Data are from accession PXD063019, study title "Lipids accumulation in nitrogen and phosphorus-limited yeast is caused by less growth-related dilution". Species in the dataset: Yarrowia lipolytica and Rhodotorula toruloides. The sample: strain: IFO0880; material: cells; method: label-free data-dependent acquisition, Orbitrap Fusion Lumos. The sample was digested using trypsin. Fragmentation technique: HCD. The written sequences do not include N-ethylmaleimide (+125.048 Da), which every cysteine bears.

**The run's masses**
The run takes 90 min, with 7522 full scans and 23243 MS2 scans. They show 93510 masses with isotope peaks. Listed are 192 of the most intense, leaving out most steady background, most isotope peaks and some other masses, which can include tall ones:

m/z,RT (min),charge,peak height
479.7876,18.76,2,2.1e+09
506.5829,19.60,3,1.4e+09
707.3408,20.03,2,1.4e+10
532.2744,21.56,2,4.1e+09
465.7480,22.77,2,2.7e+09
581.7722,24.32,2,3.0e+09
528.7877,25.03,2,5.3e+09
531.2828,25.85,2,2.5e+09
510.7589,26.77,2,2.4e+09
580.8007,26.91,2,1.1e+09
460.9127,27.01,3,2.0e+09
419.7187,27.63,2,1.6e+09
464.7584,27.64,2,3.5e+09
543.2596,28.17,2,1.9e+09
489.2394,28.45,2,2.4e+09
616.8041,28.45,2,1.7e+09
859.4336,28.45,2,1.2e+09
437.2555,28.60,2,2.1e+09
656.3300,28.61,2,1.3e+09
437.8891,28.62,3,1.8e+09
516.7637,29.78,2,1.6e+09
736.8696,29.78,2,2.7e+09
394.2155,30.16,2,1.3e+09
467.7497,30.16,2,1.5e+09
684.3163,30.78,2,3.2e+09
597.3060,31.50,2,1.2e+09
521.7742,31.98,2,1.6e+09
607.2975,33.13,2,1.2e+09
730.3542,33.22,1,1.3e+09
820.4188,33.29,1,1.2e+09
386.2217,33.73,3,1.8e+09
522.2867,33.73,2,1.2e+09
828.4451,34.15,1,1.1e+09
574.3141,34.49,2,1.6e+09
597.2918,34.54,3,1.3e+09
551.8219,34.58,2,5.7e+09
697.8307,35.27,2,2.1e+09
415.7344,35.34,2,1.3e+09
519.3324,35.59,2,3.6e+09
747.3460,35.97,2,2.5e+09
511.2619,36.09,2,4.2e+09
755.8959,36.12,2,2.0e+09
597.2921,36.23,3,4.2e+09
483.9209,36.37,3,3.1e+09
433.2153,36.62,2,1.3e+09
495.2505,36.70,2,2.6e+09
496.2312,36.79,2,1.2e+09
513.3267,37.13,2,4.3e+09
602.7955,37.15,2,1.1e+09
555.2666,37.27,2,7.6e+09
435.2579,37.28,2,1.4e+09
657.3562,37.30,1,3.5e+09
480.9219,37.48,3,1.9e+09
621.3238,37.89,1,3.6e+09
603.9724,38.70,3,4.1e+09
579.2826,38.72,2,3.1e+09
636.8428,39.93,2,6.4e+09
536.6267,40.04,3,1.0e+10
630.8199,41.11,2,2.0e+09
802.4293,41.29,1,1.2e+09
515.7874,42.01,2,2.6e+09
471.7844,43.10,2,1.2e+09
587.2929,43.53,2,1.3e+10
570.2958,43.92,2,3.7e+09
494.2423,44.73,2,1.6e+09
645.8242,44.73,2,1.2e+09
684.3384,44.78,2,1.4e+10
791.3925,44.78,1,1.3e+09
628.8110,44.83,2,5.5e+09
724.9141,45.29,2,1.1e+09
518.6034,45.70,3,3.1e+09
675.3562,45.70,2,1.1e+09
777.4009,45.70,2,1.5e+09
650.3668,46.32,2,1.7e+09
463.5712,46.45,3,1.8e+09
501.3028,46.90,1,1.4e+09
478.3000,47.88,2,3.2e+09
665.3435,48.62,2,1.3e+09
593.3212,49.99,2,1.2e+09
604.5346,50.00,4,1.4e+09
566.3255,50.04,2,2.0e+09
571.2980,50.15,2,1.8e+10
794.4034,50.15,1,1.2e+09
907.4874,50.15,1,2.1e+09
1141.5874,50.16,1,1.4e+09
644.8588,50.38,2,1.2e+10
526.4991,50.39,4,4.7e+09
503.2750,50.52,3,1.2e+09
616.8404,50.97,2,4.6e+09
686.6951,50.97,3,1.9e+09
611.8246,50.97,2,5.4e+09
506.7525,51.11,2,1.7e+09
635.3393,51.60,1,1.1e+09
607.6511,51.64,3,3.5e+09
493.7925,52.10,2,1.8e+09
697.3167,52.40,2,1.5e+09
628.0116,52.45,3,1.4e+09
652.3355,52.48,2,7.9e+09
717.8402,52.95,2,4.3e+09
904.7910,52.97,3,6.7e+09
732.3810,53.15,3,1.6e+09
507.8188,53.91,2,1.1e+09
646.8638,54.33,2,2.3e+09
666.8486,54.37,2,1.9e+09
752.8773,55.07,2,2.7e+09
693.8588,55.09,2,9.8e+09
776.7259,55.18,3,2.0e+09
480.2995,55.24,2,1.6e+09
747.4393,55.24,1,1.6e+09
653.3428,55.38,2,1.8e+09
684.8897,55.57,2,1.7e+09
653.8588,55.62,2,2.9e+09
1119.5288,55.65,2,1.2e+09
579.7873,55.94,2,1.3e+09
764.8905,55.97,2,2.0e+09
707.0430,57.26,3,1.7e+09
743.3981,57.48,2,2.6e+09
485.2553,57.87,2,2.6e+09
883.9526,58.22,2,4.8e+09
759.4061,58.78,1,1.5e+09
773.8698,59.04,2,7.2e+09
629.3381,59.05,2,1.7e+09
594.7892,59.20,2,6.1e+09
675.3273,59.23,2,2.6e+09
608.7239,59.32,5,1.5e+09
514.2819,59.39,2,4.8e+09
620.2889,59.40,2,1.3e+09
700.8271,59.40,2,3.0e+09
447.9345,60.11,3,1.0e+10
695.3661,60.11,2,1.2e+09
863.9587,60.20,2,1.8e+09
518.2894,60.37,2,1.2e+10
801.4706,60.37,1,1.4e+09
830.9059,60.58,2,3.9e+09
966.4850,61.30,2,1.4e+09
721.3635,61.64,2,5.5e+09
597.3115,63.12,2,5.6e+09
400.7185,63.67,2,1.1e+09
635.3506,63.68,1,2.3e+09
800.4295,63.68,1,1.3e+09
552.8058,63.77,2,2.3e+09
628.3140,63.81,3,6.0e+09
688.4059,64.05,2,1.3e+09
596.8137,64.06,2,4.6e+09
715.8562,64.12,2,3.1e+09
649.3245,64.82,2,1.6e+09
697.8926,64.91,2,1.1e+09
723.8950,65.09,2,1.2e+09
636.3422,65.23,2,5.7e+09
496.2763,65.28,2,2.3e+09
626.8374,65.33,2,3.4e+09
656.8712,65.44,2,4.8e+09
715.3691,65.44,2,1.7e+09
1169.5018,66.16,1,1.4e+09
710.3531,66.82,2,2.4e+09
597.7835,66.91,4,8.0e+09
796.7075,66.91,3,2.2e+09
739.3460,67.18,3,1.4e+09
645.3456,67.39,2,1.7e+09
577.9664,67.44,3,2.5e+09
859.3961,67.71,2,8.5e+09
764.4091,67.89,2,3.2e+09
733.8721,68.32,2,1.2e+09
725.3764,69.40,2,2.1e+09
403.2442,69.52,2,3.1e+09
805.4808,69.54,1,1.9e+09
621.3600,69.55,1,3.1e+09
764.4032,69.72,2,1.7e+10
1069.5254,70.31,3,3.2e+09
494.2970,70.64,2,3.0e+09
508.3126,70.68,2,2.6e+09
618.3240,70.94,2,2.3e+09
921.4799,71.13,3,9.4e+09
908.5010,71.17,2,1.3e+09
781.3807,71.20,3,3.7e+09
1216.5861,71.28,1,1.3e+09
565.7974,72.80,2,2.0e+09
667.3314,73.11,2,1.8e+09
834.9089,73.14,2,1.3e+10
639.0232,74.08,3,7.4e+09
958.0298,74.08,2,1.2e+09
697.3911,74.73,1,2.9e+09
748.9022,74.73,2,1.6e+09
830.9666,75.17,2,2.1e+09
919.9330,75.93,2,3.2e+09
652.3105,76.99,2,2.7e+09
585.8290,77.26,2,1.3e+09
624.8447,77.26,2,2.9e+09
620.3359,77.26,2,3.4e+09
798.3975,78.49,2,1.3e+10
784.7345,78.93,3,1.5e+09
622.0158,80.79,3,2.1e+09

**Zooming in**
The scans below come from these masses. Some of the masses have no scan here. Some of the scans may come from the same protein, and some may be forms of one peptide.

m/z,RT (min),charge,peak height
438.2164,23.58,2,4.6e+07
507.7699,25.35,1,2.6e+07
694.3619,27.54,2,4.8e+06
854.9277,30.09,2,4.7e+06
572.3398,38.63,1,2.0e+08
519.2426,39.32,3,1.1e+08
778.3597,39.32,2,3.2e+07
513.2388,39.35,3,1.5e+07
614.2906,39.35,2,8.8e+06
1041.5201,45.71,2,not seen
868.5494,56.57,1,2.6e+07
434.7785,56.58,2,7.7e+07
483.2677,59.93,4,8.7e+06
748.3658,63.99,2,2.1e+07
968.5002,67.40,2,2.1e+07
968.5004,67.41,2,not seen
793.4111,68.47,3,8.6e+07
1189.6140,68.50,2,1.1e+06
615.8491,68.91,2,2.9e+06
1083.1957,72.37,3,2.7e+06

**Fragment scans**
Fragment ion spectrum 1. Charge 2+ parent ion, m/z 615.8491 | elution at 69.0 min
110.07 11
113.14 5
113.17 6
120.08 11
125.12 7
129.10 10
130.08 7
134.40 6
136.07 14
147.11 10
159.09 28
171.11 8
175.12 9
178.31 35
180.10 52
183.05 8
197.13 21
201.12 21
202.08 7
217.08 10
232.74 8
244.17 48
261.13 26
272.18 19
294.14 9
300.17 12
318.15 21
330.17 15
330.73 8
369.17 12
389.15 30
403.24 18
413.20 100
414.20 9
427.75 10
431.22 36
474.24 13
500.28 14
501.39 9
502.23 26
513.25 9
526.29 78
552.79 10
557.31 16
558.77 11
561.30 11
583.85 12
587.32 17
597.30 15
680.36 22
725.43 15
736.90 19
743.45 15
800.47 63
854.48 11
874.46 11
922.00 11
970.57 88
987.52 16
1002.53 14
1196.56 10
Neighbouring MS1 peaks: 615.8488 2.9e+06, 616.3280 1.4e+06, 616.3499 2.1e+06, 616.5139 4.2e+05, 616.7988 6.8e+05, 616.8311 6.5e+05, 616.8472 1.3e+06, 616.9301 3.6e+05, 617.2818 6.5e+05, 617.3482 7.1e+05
Peak assignments:
| m/z | ion |
|---|---|
| 120.08 | immonium F |
| 129.10 | y(1)-H2O |
| 130.08 | y(1)-NH3 |
| 147.11 | y(1) |
| 197.13 | b(2)-CH4SO |
| 244.17 | y(2) |
| 261.13 | b(2) |
| 318.15 | b(3) |
| 403.24 | int(AFAI) |
| 500.28 | int(PAFAI) |
| 583.85 | parent-CH4SO++ |
| 743.45 | y(7) |
| 800.47 | y(8) |
| 874.46 | b(9) |
| 970.57 | y(10) |
| 987.52 | b(10) |
First choice: LM(ox)GIGPAFAIPK
Certainty: 65%
Other candidates: IM(ox)GIGPAFAIPK - 35%
These differ only by I and L, which have the same mass.

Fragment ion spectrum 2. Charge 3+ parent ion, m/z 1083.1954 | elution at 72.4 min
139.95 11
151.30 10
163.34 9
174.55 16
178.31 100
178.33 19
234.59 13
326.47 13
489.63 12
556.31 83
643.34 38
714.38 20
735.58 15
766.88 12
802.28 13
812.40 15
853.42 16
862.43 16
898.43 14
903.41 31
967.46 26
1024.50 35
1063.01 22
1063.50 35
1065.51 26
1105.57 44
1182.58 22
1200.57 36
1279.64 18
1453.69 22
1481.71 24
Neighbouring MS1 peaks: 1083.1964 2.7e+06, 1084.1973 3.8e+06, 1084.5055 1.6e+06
Peak assignments:
| m/z | ion |
|---|---|
| 556.31 | y(5) |
| 643.34 | y(6) |
| 714.38 | y(7) |
| 853.42 | b(16)-H2O++ |
| 862.43 | b(16)++ |
| 903.41 | b(8) |
| 967.46 | y(19)-NH3++ |
| 1024.50 | y(20)++ |
| 1063.01 | b(21)-H2O++ |
| 1063.50 | b(21)-H2O++ M+1 |
| 1105.57 | y(10) |
| 1200.57 | b(11) |
| 1279.64 | y(12) |
| 1453.69 | y(14) |
First choice: (ac)-MIPSSHAHPLSPPVETASSSSPFFASPPSQK
Certainty: 90%
Other candidates: n/a

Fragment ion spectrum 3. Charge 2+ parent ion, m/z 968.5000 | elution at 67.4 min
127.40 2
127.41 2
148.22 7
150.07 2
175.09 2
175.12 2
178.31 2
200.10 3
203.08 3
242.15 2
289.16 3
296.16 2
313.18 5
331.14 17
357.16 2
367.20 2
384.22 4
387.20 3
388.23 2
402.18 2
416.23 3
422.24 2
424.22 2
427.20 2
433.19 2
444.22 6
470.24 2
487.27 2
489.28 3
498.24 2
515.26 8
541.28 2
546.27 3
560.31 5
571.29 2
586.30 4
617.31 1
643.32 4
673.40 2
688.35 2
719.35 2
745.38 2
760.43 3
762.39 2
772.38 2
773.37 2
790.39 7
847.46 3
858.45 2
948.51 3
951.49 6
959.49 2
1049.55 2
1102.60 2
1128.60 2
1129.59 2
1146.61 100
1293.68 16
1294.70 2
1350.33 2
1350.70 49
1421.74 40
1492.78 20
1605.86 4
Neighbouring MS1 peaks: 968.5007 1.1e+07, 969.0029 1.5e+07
Peak assignments:
| m/z | ion |
|---|---|
| 175.09 | a(2) |
| 175.12 | y(1) |
| 200.10 | int(AQ) |
| 203.08 | b(2) |
| 242.15 | int(QL) |
| 289.16 | y(2) |
| 313.18 | int(AQL) |
| 331.14 | b(3) |
| 384.22 | int(AQLA) |
| 388.23 | y(3) |
| 416.23 | a(4) |
| 427.20 | b(4)-NH3 |
| 444.22 | b(4) |
| 487.27 | a(5) |
| 489.28 | y(4) |
| 498.24 | b(5)-NH3 |
| 515.26 | b(5) |
| 560.31 | y(5) |
| 586.30 | b(6) |
| 643.32 | b(7) |
| 673.40 | y(6) |
| 760.43 | y(7) |
| 762.39 | a(8) |
| 772.38 | b(8)-H2O |
| 773.37 | b(8)-NH3 |
| 790.39 | b(8) |
| 847.46 | y(8) |
| 858.45 | y(17)-H2O++ |
| 948.51 | y(9) |
| 959.49 | parent-H2O++ |
| 1049.55 | y(10) |
| 1128.60 | y(11)-H2O |
| 1129.59 | y(11)-NH3 |
| 1146.61 | y(11) |
| 1293.68 | y(12) |
| 1350.70 | y(13) |
| 1421.74 | y(14) |
| 1492.78 | y(15) |
| 1605.86 | y(16) |
First choice: MAQLAAGFPTTSSIATVNR
Certainty: 99%
Other candidates: n/a

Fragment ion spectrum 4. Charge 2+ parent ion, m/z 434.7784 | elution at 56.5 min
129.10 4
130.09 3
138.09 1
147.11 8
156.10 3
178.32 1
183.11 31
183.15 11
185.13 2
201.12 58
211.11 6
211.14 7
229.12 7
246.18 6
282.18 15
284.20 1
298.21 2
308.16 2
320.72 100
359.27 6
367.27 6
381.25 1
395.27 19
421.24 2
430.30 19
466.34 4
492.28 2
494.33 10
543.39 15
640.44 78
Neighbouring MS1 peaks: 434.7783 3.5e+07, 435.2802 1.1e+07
Peak assignments:
| m/z | ion |
|---|---|
| 129.10 | y(1)-H2O |
| 130.09 | y(1)-NH3 |
| 147.11 | y(1) |
| 183.15 | int(PL-CO) |
| 185.13 | int(LA) |
| 201.12 | a(2) |
| 211.11 | b(2)-H2O |
| 211.14 | int(PL) |
| 229.12 | b(2) |
| 246.18 | y(2) |
| 282.18 | int(PLA) |
| 284.20 | int(ALV) |
| 298.21 | int(LAL) |
| 308.16 | b(3)-H2O |
| 320.72 | y(6)++ |
| 359.27 | y(3) |
| 381.25 | int(VPLA) |
| 395.27 | int(PLAL) |
| 421.24 | b(4)-H2O |
| 430.30 | y(4) |
| 492.28 | b(5)-H2O |
| 494.33 | int(PLALV) |
| 543.39 | y(5) |
| 640.44 | y(6) |
First choice: EVPLALVK
Certainty: 99%
Other candidates: n/a

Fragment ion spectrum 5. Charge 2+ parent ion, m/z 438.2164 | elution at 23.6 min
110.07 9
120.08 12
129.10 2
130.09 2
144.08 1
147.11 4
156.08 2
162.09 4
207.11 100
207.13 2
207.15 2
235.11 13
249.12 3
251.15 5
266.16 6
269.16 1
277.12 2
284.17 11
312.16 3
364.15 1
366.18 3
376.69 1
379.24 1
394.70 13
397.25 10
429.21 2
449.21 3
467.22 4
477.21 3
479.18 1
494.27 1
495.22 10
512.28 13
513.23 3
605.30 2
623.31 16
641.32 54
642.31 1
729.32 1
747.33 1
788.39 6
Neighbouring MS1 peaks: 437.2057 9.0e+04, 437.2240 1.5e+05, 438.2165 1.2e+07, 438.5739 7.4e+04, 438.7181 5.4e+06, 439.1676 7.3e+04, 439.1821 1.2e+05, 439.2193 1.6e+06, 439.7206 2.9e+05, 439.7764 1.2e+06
Peak assignments:
| m/z | ion |
|---|---|
| 110.07 | immonium H |
| 120.08 | immonium F |
| 129.10 | y(1)-H2O |
| 130.09 | y(1)-NH3 |
| 147.11 | y(1) |
| 207.11 | a(2) |
| 235.11 | b(2) |
| 249.12 | int(FE-CO) |
| 251.15 | int(LH) |
| 266.16 | y(2)-H2O |
| 277.12 | int(FE) |
| 284.17 | y(2) |
| 312.16 | y(5)-H2O++ |
| 364.15 | b(3) |
| 366.18 | int(DLH) |
| 379.24 | y(3)-H2O |
| 394.70 | y(6)++ |
| 397.25 | y(3) |
| 429.21 | parent-H2O++ |
| 479.18 | b(4) |
| 494.27 | y(4)-H2O |
| 495.22 | int(EDLH) |
| 512.28 | y(4) |
| 623.31 | y(5)-H2O |
| 641.32 | y(5) |
| 729.32 | b(6) |
| 788.39 | y(6) |
First choice: SFEDLHK
Certainty: 99%
Other candidates: n/a

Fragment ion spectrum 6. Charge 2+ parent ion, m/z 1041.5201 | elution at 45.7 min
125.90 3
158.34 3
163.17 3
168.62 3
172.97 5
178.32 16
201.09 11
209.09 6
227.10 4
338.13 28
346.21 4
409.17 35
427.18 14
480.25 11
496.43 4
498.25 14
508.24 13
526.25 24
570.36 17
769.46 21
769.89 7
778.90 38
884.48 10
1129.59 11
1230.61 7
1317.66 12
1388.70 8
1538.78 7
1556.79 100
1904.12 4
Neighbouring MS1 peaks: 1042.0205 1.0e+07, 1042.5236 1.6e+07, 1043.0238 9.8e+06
Peak assignments:
| m/z | ion |
|---|---|
| 201.09 | int(EA) |
| 209.09 | b(2)-H2O |
| 227.10 | b(2) |
| 338.13 | b(3)-H2O |
| 409.17 | b(4)-H2O |
| 427.18 | b(4) |
| 498.25 | a(5) |
| 508.24 | b(5)-H2O |
| 526.25 | b(5) |
| 570.36 | y(6) |
| 769.46 | y(9) |
| 769.89 | y(18)-H2O++ |
| 778.90 | y(18)++ |
| 884.48 | y(10) |
| 1129.59 | y(13) |
| 1317.66 | y(15) |
| 1388.70 | y(16) |
| 1538.78 | y(18)-H2O |
| 1556.79 | y(18) |
First choice: EPEAVPAASTSGTN(deam)GAAPALAAK
Certainty: 90%
Other candidates: n/a

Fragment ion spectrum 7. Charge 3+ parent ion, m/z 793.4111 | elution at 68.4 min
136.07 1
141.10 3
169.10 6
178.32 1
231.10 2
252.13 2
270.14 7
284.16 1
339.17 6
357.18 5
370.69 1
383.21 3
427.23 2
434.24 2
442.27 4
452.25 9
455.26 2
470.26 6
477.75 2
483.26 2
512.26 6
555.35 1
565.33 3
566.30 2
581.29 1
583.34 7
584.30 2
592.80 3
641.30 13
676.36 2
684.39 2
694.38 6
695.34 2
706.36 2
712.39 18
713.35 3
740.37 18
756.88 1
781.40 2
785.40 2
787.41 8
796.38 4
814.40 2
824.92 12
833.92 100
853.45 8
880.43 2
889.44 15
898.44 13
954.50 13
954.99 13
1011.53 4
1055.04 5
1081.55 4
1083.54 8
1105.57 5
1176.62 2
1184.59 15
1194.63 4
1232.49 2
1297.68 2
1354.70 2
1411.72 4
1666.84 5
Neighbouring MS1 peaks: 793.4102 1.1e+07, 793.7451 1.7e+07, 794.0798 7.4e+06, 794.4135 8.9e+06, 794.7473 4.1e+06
Peak assignments:
| m/z | ion |
|---|---|
| 141.10 | a(2) |
| 169.10 | b(2) |
| 231.10 | int(TE) |
| 252.13 | b(3)-H2O |
| 270.14 | b(3) |
| 339.17 | b(4)-H2O |
| 357.18 | b(4) |
| 370.69 | y(6)++ |
| 383.21 | y(3) |
| 427.23 | y(7)++ |
| 442.27 | a(5) |
| 452.25 | b(5)-H2O |
| 470.26 | b(5) |
| 477.75 | y(8)++ |
| 483.26 | int(PGTGGL) |
| 512.26 | y(4) |
| 555.35 | a(6) |
| 565.33 | b(6)-H2O |
| 583.34 | b(6) |
| 592.80 | y(10)++ |
| 641.30 | y(5) |
| 684.39 | a(7) |
| 694.38 | b(7)-H2O |
| 706.36 | y(13)++ |
| 712.39 | b(7) |
| 740.37 | y(6) |
| 756.88 | y(14)++ |
| 785.40 | y(15)++ |
| 787.41 | parent-H2O+++ |
| 824.92 | y(16)-H2O++ |
| 833.92 | y(16)++ |
| 853.45 | y(7) |
| 889.44 | y(17)-H2O++ |
| 898.44 | y(17)++ |
| 954.50 | y(8) |
| 954.99 | y(18)++ |
| 1011.53 | y(19)++ |
| 1055.04 | y(20)++ |
| 1081.55 | b(12) |
| 1083.54 | y(9) |
| 1105.57 | y(21)++ |
| 1176.62 | b(13)-H2O |
| 1184.59 | y(10) |
| 1194.63 | b(13) |
| 1297.68 | y(11) |
| 1354.70 | y(12) |
| 1411.72 | y(13) |
| 1666.84 | y(16) |
First choice: PATSILEPGTGGLTETLVEEHAR
Certainty: 99%
Other candidates: n/a

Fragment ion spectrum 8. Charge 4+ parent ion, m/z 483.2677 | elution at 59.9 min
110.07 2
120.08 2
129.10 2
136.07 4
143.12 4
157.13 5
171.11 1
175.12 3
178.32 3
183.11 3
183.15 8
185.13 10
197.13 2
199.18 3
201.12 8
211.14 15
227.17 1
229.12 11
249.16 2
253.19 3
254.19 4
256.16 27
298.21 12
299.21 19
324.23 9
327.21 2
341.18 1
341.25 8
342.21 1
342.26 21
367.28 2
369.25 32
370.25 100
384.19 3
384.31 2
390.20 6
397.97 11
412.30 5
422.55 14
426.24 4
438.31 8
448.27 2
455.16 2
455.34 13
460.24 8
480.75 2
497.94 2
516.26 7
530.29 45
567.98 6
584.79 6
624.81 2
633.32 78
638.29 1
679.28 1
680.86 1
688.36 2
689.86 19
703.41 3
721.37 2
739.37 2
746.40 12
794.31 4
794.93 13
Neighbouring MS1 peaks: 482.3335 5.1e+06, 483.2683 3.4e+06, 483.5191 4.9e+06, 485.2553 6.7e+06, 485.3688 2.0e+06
Peak assignments:
| m/z | ion |
|---|---|
| 110.07 | immonium H |
| 175.12 | y(1) |
| 201.12 | a(2) |
| 229.12 | b(2) |
| 324.23 | int(LPL) |
| 390.20 | y(11)+++ |
| 397.97 | y(15)++++ |
| 422.55 | y(12)+++ |
| 426.24 | y(16)++++ |
| 460.24 | y(13)+++ |
| 480.75 | y(9)++ |
| 497.94 | y(14)+++ |
| 516.26 | y(10)++ |
| 530.29 | y(15)+++ |
| 567.98 | y(16)+++ |
| 584.79 | y(11)++ |
| 624.81 | y(12)-NH3++ |
| 633.32 | y(12)++ |
| 680.86 | y(13)-H2O++ |
| 689.86 | y(13)++ |
| 746.40 | y(14)++ |
| 794.93 | y(15)++ |
First choice: LDLPLLPHASSSSPPSRR
Certainty: 99%
Other candidates: n/a

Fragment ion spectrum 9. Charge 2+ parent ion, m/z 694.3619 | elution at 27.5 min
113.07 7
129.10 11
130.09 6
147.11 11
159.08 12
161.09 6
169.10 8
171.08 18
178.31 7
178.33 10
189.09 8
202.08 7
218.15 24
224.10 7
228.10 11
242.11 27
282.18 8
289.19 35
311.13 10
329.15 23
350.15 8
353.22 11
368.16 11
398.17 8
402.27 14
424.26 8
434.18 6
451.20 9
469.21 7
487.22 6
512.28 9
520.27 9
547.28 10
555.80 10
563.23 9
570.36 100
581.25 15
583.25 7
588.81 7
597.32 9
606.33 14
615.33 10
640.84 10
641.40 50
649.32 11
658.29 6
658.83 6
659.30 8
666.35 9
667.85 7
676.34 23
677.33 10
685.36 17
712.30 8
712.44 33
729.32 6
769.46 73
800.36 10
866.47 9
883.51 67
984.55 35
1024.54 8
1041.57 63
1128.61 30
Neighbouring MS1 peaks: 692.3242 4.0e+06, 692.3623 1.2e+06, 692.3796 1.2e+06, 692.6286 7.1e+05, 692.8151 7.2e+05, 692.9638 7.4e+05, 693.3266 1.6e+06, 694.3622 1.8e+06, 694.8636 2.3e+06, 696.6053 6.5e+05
Peak assignments:
| m/z | ion |
|---|---|
| 129.10 | y(1)-H2O |
| 130.09 | y(1)-NH3 |
| 147.11 | y(1) |
| 159.08 | b(2) |
| 161.09 | int(ST-CO) |
| 171.08 | int(ST-H2O) |
| 189.09 | int(ST) |
| 218.15 | y(2) |
| 242.11 | b(3)-H2O |
| 282.18 | int(PAL) |
| 289.19 | y(3) |
| 329.15 | b(4)-H2O |
| 402.27 | y(4) |
| 424.26 | int(PALAA) |
| 487.22 | b(6)-H2O |
| 512.28 | y(12)-H2O++ |
| 555.80 | y(13)-H2O++ |
| 570.36 | y(6) |
| 606.33 | y(14)-H2O++ |
| 615.33 | y(14)++ |
| 641.40 | y(7) |
| 685.36 | parent-H2O++ |
| 712.44 | y(8) |
| 729.32 | b(9)-H2O |
| 769.46 | y(9) |
| 800.36 | b(10)-H2O |
| 866.47 | y(10)-NH3 |
| 883.51 | y(10) |
| 984.55 | y(11) |
| 1024.54 | y(12)-NH3 |
| 1041.57 | y(12) |
| 1128.61 | y(13) |
First choice: ASTSGTNGAAPALAAK
Certainty: 99%
Other candidates: n/a

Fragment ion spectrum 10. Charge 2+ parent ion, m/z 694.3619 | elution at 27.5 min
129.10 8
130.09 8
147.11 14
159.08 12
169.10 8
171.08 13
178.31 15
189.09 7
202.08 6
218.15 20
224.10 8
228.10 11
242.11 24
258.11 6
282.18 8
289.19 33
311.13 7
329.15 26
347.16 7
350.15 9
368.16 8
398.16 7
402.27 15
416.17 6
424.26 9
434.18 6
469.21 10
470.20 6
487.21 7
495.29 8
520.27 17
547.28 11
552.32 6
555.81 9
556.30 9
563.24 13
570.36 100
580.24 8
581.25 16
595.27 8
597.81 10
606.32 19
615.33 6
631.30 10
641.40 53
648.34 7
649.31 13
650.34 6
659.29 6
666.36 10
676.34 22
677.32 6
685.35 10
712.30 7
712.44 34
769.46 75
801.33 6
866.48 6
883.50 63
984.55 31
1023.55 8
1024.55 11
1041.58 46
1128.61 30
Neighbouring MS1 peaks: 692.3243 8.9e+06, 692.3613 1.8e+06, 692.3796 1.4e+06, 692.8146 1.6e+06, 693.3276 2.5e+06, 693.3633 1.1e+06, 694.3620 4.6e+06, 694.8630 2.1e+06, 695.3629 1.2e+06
Same precursor as scan 9 and at about the same time. The peaks in common include that scan's y(7), y(8), y(9), y(10), y(11), y(12), y(13) and y(14)++.
Peak assignments:
| m/z | ion |
|---|---|
| 129.10 | y(1)-H2O |
| 130.09 | y(1)-NH3 |
| 147.11 | y(1) |
| 159.08 | b(2) |
| 169.10 | int(AP) |
| 171.08 | int(ST-H2O) |
| 189.09 | int(ST) |
| 218.15 | y(2) |
| 242.11 | b(3)-H2O |
| 282.18 | int(PAL) |
| 289.19 | y(3) |
| 329.15 | b(4)-H2O |
| 347.16 | b(4) |
| 402.27 | y(4) |
| 424.26 | int(PALAA) |
| 487.21 | b(6)-H2O |
| 555.81 | y(13)-H2O++ |
| 556.30 | y(13)-NH3++ |
| 570.36 | y(6) |
| 606.32 | y(14)-H2O++ |
| 615.33 | y(14)++ |
| 641.40 | y(7) |
| 650.34 | y(15)-NH3++ |
| 685.35 | parent-H2O++ |
| 712.44 | y(8) |
| 769.46 | y(9) |
| 801.33 | b(10)-NH3 |
| 866.48 | y(10)-NH3 |
| 883.50 | y(10) |
| 984.55 | y(11) |
| 1023.55 | y(12)-H2O |
| 1024.55 | y(12)-NH3 |
| 1041.58 | y(12) |
| 1128.61 | y(13) |
First choice: ASTSGTNGAAPALAAK
Certainty: 99%
Other candidates: n/a

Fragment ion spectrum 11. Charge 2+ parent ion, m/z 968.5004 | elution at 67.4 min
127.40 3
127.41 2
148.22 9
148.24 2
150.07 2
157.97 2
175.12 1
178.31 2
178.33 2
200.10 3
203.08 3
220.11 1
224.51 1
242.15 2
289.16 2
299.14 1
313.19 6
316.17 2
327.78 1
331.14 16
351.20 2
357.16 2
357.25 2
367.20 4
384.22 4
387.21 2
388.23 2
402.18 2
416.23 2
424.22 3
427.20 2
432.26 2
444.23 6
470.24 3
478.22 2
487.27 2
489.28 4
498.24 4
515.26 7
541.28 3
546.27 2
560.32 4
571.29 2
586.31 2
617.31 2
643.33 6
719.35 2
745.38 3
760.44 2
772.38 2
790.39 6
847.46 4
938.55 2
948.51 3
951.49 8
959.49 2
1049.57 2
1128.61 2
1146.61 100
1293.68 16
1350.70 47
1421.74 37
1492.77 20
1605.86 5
Same precursor as scan 3 and at about the same time. The peaks in common include scan 3's y(9), y(10), y(11), y(12), y(13), y(14), y(15) and y(16).
Peak assignments:
| m/z | ion |
|---|---|
| 175.12 | y(1) |
| 200.10 | int(AQ) |
| 203.08 | b(2) |
| 242.15 | int(QL) |
| 289.16 | y(2) |
| 313.19 | int(AQL) |
| 331.14 | b(3) |
| 384.22 | int(AQLA) |
| 388.23 | y(3) |
| 416.23 | a(4) |
| 427.20 | b(4)-NH3 |
| 444.23 | b(4) |
| 487.27 | a(5) |
| 489.28 | y(4) |
| 498.24 | b(5)-NH3 |
| 515.26 | b(5) |
| 560.32 | y(5) |
| 643.33 | b(7) |
| 760.44 | y(7) |
| 772.38 | b(8)-H2O |
| 790.39 | b(8) |
| 847.46 | y(8) |
| 948.51 | y(9) |
| 959.49 | parent-H2O++ |
| 1049.57 | y(10) |
| 1146.61 | y(11) |
| 1293.68 | y(12) |
| 1350.70 | y(13) |
| 1421.74 | y(14) |
| 1492.77 | y(15) |
| 1605.86 | y(16) |
First choice: MAQLAAGFPTTSSIATVNR
Certainty: 99%
Other candidates: n/a

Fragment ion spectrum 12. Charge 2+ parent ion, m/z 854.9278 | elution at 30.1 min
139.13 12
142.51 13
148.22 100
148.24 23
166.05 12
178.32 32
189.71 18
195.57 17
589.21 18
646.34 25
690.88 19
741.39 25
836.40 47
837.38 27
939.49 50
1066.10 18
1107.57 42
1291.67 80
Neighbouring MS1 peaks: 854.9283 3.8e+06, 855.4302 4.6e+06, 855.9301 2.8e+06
Peak assignments:
| m/z | ion |
|---|---|
| 646.34 | y(13)++ |
| 741.39 | y(7) |
| 939.49 | y(9) |
| 1107.57 | y(11) |
| 1291.67 | y(13) |
First choice: TSAASPSPAPTPSSPPTR
Certainty: 60%
Other candidates: something else - 40%

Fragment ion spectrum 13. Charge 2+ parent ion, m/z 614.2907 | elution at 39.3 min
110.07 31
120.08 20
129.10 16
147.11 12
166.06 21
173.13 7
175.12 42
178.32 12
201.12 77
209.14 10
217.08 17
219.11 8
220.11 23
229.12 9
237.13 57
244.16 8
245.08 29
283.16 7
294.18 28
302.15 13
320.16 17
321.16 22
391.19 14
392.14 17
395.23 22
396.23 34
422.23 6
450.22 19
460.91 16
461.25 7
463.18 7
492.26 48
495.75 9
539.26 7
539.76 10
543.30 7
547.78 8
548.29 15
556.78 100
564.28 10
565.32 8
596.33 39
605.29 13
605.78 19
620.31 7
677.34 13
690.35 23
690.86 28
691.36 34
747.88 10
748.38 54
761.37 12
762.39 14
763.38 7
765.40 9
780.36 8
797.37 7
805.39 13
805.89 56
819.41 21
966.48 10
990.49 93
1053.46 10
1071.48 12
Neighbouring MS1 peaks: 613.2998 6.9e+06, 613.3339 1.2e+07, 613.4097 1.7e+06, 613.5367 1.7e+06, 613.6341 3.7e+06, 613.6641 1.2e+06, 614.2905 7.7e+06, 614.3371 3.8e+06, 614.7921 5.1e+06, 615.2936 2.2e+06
Peak assignments:
| m/z | ion |
|---|---|
| 120.08 | immonium F |
| 175.12 | y(1) |
| 217.08 | a(2) |
| 245.08 | b(2) |
| 392.14 | b(3) |
| 463.18 | b(4) |
| 492.26 | y(8)++ |
| 547.78 | y(9)-H2O++ |
| 548.29 | y(4)-NH3 |
| 556.78 | y(9)++ |
| 565.32 | y(4) |
| 605.29 | parent-H2O++ |
| 605.78 | parent-NH3++ |
| 677.34 | y(5)-NH3 |
| 748.38 | y(6)-NH3 |
| 765.40 | y(6) |
| 819.41 | y(7)-NH3 |
| 966.48 | y(8)-NH3 |
| 1053.46 | b(9) |
First choice: DEFAAESFRR
Certainty: 99%
Other candidates: n/a

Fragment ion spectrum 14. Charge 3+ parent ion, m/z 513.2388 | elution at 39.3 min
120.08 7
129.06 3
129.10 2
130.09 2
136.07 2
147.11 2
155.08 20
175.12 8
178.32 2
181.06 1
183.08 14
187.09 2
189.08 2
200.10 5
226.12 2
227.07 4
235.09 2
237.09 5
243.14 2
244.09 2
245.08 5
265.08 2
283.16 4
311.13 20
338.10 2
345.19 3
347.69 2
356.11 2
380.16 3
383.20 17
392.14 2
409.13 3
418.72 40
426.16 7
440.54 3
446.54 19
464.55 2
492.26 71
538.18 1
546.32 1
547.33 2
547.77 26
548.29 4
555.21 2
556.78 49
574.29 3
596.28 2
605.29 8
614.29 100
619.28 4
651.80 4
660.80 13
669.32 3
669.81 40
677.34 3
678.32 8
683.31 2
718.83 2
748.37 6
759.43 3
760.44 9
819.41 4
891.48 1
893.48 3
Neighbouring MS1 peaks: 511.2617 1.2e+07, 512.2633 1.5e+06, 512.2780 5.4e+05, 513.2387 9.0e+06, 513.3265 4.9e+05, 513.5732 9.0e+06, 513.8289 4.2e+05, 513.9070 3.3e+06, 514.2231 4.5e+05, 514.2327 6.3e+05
Compared with scan 13, the neutral mass is about 310.13 Da heavier. The two peak together, so the shorter may have broken off the longer in the ion source. Shared peaks include that scan's y(1), y(8)++ and y(9)++. Shifted by that mass: scan 13's b(2) to 555.21 (b(5) here).
Peak assignments:
| m/z | ion |
|---|---|
| 120.08 | immonium F |
| 155.08 | a(2) |
| 175.12 | y(1) |
| 183.08 | b(2) |
| 200.10 | int(AQ) |
| 227.07 | int(DE-H2O) |
| 244.09 | int(QD) |
| 245.08 | int(DE) |
| 283.16 | y(4)++ |
| 311.13 | b(3) |
| 347.69 | y(5)++ |
| 383.20 | y(6)++ |
| 392.14 | int(DEF) |
| 409.13 | b(4)-NH3 |
| 418.72 | y(7)++ |
| 426.16 | b(4) |
| 492.26 | y(8)++ |
| 538.18 | b(5)-NH3 |
| 547.77 | y(9)-H2O++ |
| 548.29 | y(4)-NH3 |
| 555.21 | b(5) |
| 556.78 | y(9)++ |
| 605.29 | y(10)-H2O++ |
| 614.29 | y(10)++ |
| 669.32 | y(11)-H2O++ |
| 669.81 | y(11)-NH3++ |
| 677.34 | y(5)-NH3 |
| 678.32 | y(11)++ |
| 748.37 | y(6)-NH3 |
| 819.41 | y(7)-NH3 |
First choice: (pyro)-EAQDEFAAESFRR
Certainty: 75%
Other candidates: something else - 25%

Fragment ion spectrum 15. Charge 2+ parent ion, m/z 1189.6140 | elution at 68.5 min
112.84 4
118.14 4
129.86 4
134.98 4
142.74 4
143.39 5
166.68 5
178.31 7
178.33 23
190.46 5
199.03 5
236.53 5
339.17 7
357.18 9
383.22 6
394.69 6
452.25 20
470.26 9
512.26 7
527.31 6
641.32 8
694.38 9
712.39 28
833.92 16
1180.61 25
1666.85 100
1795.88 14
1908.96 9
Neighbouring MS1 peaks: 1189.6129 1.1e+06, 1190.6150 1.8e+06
The same neutral mass as scan 7, in a different charge state and at about the same time. Recurring here: that scan's b(4), b(5), b(7), y(3), y(4), y(16) and y(16)++.
Peak assignments:
| m/z | ion |
|---|---|
| 339.17 | b(4)-H2O |
| 357.18 | b(4) |
| 383.22 | y(3) |
| 452.25 | b(5)-H2O |
| 470.26 | b(5) |
| 512.26 | y(4) |
| 694.38 | b(7)-H2O |
| 712.39 | b(7) |
| 833.92 | y(16)++ |
| 1180.61 | parent-H2O++ |
| 1666.85 | y(16) |
| 1795.88 | y(17) |
| 1908.96 | y(18) |
First choice: PATSILEPGTGGLTETLVEEHAR
Certainty: 90%
Other candidates: n/a

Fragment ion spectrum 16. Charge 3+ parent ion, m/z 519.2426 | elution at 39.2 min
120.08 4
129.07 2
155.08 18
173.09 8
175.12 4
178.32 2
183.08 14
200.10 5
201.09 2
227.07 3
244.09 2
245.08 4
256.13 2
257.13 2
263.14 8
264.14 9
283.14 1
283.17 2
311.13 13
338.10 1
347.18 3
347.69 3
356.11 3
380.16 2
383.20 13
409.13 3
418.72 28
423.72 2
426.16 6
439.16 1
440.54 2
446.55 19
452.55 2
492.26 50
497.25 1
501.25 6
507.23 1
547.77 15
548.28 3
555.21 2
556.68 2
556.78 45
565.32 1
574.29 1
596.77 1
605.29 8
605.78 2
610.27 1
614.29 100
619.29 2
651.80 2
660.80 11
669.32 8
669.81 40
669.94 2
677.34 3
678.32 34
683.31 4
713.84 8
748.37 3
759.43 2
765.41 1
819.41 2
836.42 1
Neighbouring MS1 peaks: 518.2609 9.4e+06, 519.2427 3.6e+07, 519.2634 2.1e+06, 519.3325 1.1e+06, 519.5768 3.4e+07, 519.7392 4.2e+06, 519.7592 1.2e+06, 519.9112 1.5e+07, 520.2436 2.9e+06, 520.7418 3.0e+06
Relative to scan 13, the neutral mass is about 328.14 Da heavier. The two peak together, so the shorter may have broken off the longer in the ion source. Recurring here: scan 13's y(1), y(4), y(6), y(8)++ and y(9)++.
Peak assignments:
| m/z | ion |
|---|---|
| 120.08 | immonium F |
| 173.09 | a(2) |
| 175.12 | y(1) |
| 183.08 | b(2)-H2O |
| 200.10 | int(AQ) |
| 201.09 | b(2) |
| 227.07 | int(DE-H2O) |
| 244.09 | int(QD) |
| 245.08 | int(DE) |
| 283.17 | y(4)++ |
| 311.13 | b(3)-H2O |
| 347.69 | y(5)++ |
| 383.20 | y(6)++ |
| 418.72 | y(7)++ |
| 426.16 | b(4)-H2O |
| 452.55 | y(11)+++ |
| 492.26 | y(8)++ |
| 547.77 | y(9)-H2O++ |
| 555.21 | b(5)-H2O |
| 556.78 | y(9)++ |
| 565.32 | y(4) |
| 605.29 | y(10)-H2O++ |
| 605.78 | y(10)-NH3++ |
| 614.29 | y(10)++ |
| 669.32 | y(11)-H2O++ |
| 669.81 | y(11)-NH3++ |
| 677.34 | y(5)-NH3 |
| 678.32 | y(11)++ |
| 713.84 | y(12)++ |
| 748.37 | y(6)-NH3 |
| 765.41 | y(6) |
| 819.41 | y(7)-NH3 |
First choice: EAQDEFAAESFRR
Certainty: 99%
Other candidates: n/a

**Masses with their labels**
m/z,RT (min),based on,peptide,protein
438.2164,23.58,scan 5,SFEDLHK,Large ribosomal subunit protein uL29m (A0A0K3CPB7)
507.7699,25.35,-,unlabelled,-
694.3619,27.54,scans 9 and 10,ASTSGTNGAAPALAAK,DNA polymerase epsilon subunit D (A0A2T0AF65)
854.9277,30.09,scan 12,TSAASPSPAPTPSSPPTR (uncertain),"Proteophosphoglycan ppg4 (A0A2T0AD27), if the peptide is right"
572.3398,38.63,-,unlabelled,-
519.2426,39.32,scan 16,EAQDEFAAESFRR,RHTO0S02e14972g1_1 (A0A061AK10)
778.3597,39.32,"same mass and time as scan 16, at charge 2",EAQDEFAAESFRR,RHTO0S02e14972g1_1 (A0A061AK10)
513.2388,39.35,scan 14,(pyro)-EAQDEFAAESFRR (uncertain),"RHTO0S02e14972g1_1 (A0A061AK10), if the peptide is right"
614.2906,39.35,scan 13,DEFAAESFRR,RHTO0S02e14972g1_1 (A0A061AK10)
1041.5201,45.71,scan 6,EPEAVPAASTSGTN(deam)GAAPALAAK,DNA polymerase epsilon subunit D (A0A2T0AF65)
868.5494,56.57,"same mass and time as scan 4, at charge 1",EVPLALVK,DNA polymerase epsilon subunit D (A0A2T0AF65)
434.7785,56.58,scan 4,EVPLALVK,DNA polymerase epsilon subunit D (A0A2T0AF65)
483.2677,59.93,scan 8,LDLPLLPHASSSSPPSRR,Proteophosphoglycan ppg4 (A0A2T0AD27)
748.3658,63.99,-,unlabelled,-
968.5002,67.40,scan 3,MAQLAAGFPTTSSIATVNR,RHTO0S02e14972g1_1 (A0A061AK10)
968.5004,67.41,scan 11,MAQLAAGFPTTSSIATVNR,RHTO0S02e14972g1_1 (A0A061AK10)
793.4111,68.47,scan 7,PATSILEPGTGGLTETLVEEHAR,Large ribosomal subunit protein uL29m (A0A0K3CPB7)
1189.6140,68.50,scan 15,PATSILEPGTGGLTETLVEEHAR,Large ribosomal subunit protein uL29m (A0A0K3CPB7)
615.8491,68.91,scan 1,LM(ox)GIGPAFAIPK (I or L uncertain),RHTO0S02e14972g1_1 (A0A061AK10)
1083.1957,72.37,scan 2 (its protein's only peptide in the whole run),(ac)-MIPSSHAHPLSPPVETASSSSPFFASPPSQK,GTPase activating rab protein (A0A0K3CVI0) (rests on one peptide)

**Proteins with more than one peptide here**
- Scans 1, 3, 11, 13 and 16: 4 peptides of RHTO0S02e14972g1_1 (RHTO0S_02e14972g, A0A061AK10). These scans cover residues 100-118, 196-208 and 316-327 of its 422 residues. Scan 14 may belong here too.
- Scans 4, 6, 9 and 10: 3 peptides of DNA polymerase epsilon subunit D (AAT19DRAFT_12067, A0A2T0AF65). These scans cover residues 80-87 and 169-191 of its 276 residues.
- Scans 5, 7 and 15: 2 peptides of Large ribosomal subunit protein uL29m (FGENESH: predicted gene_14.229, A0A0K3CPB7). These scans cover residues 127-133 and 267-289 of its 291 residues.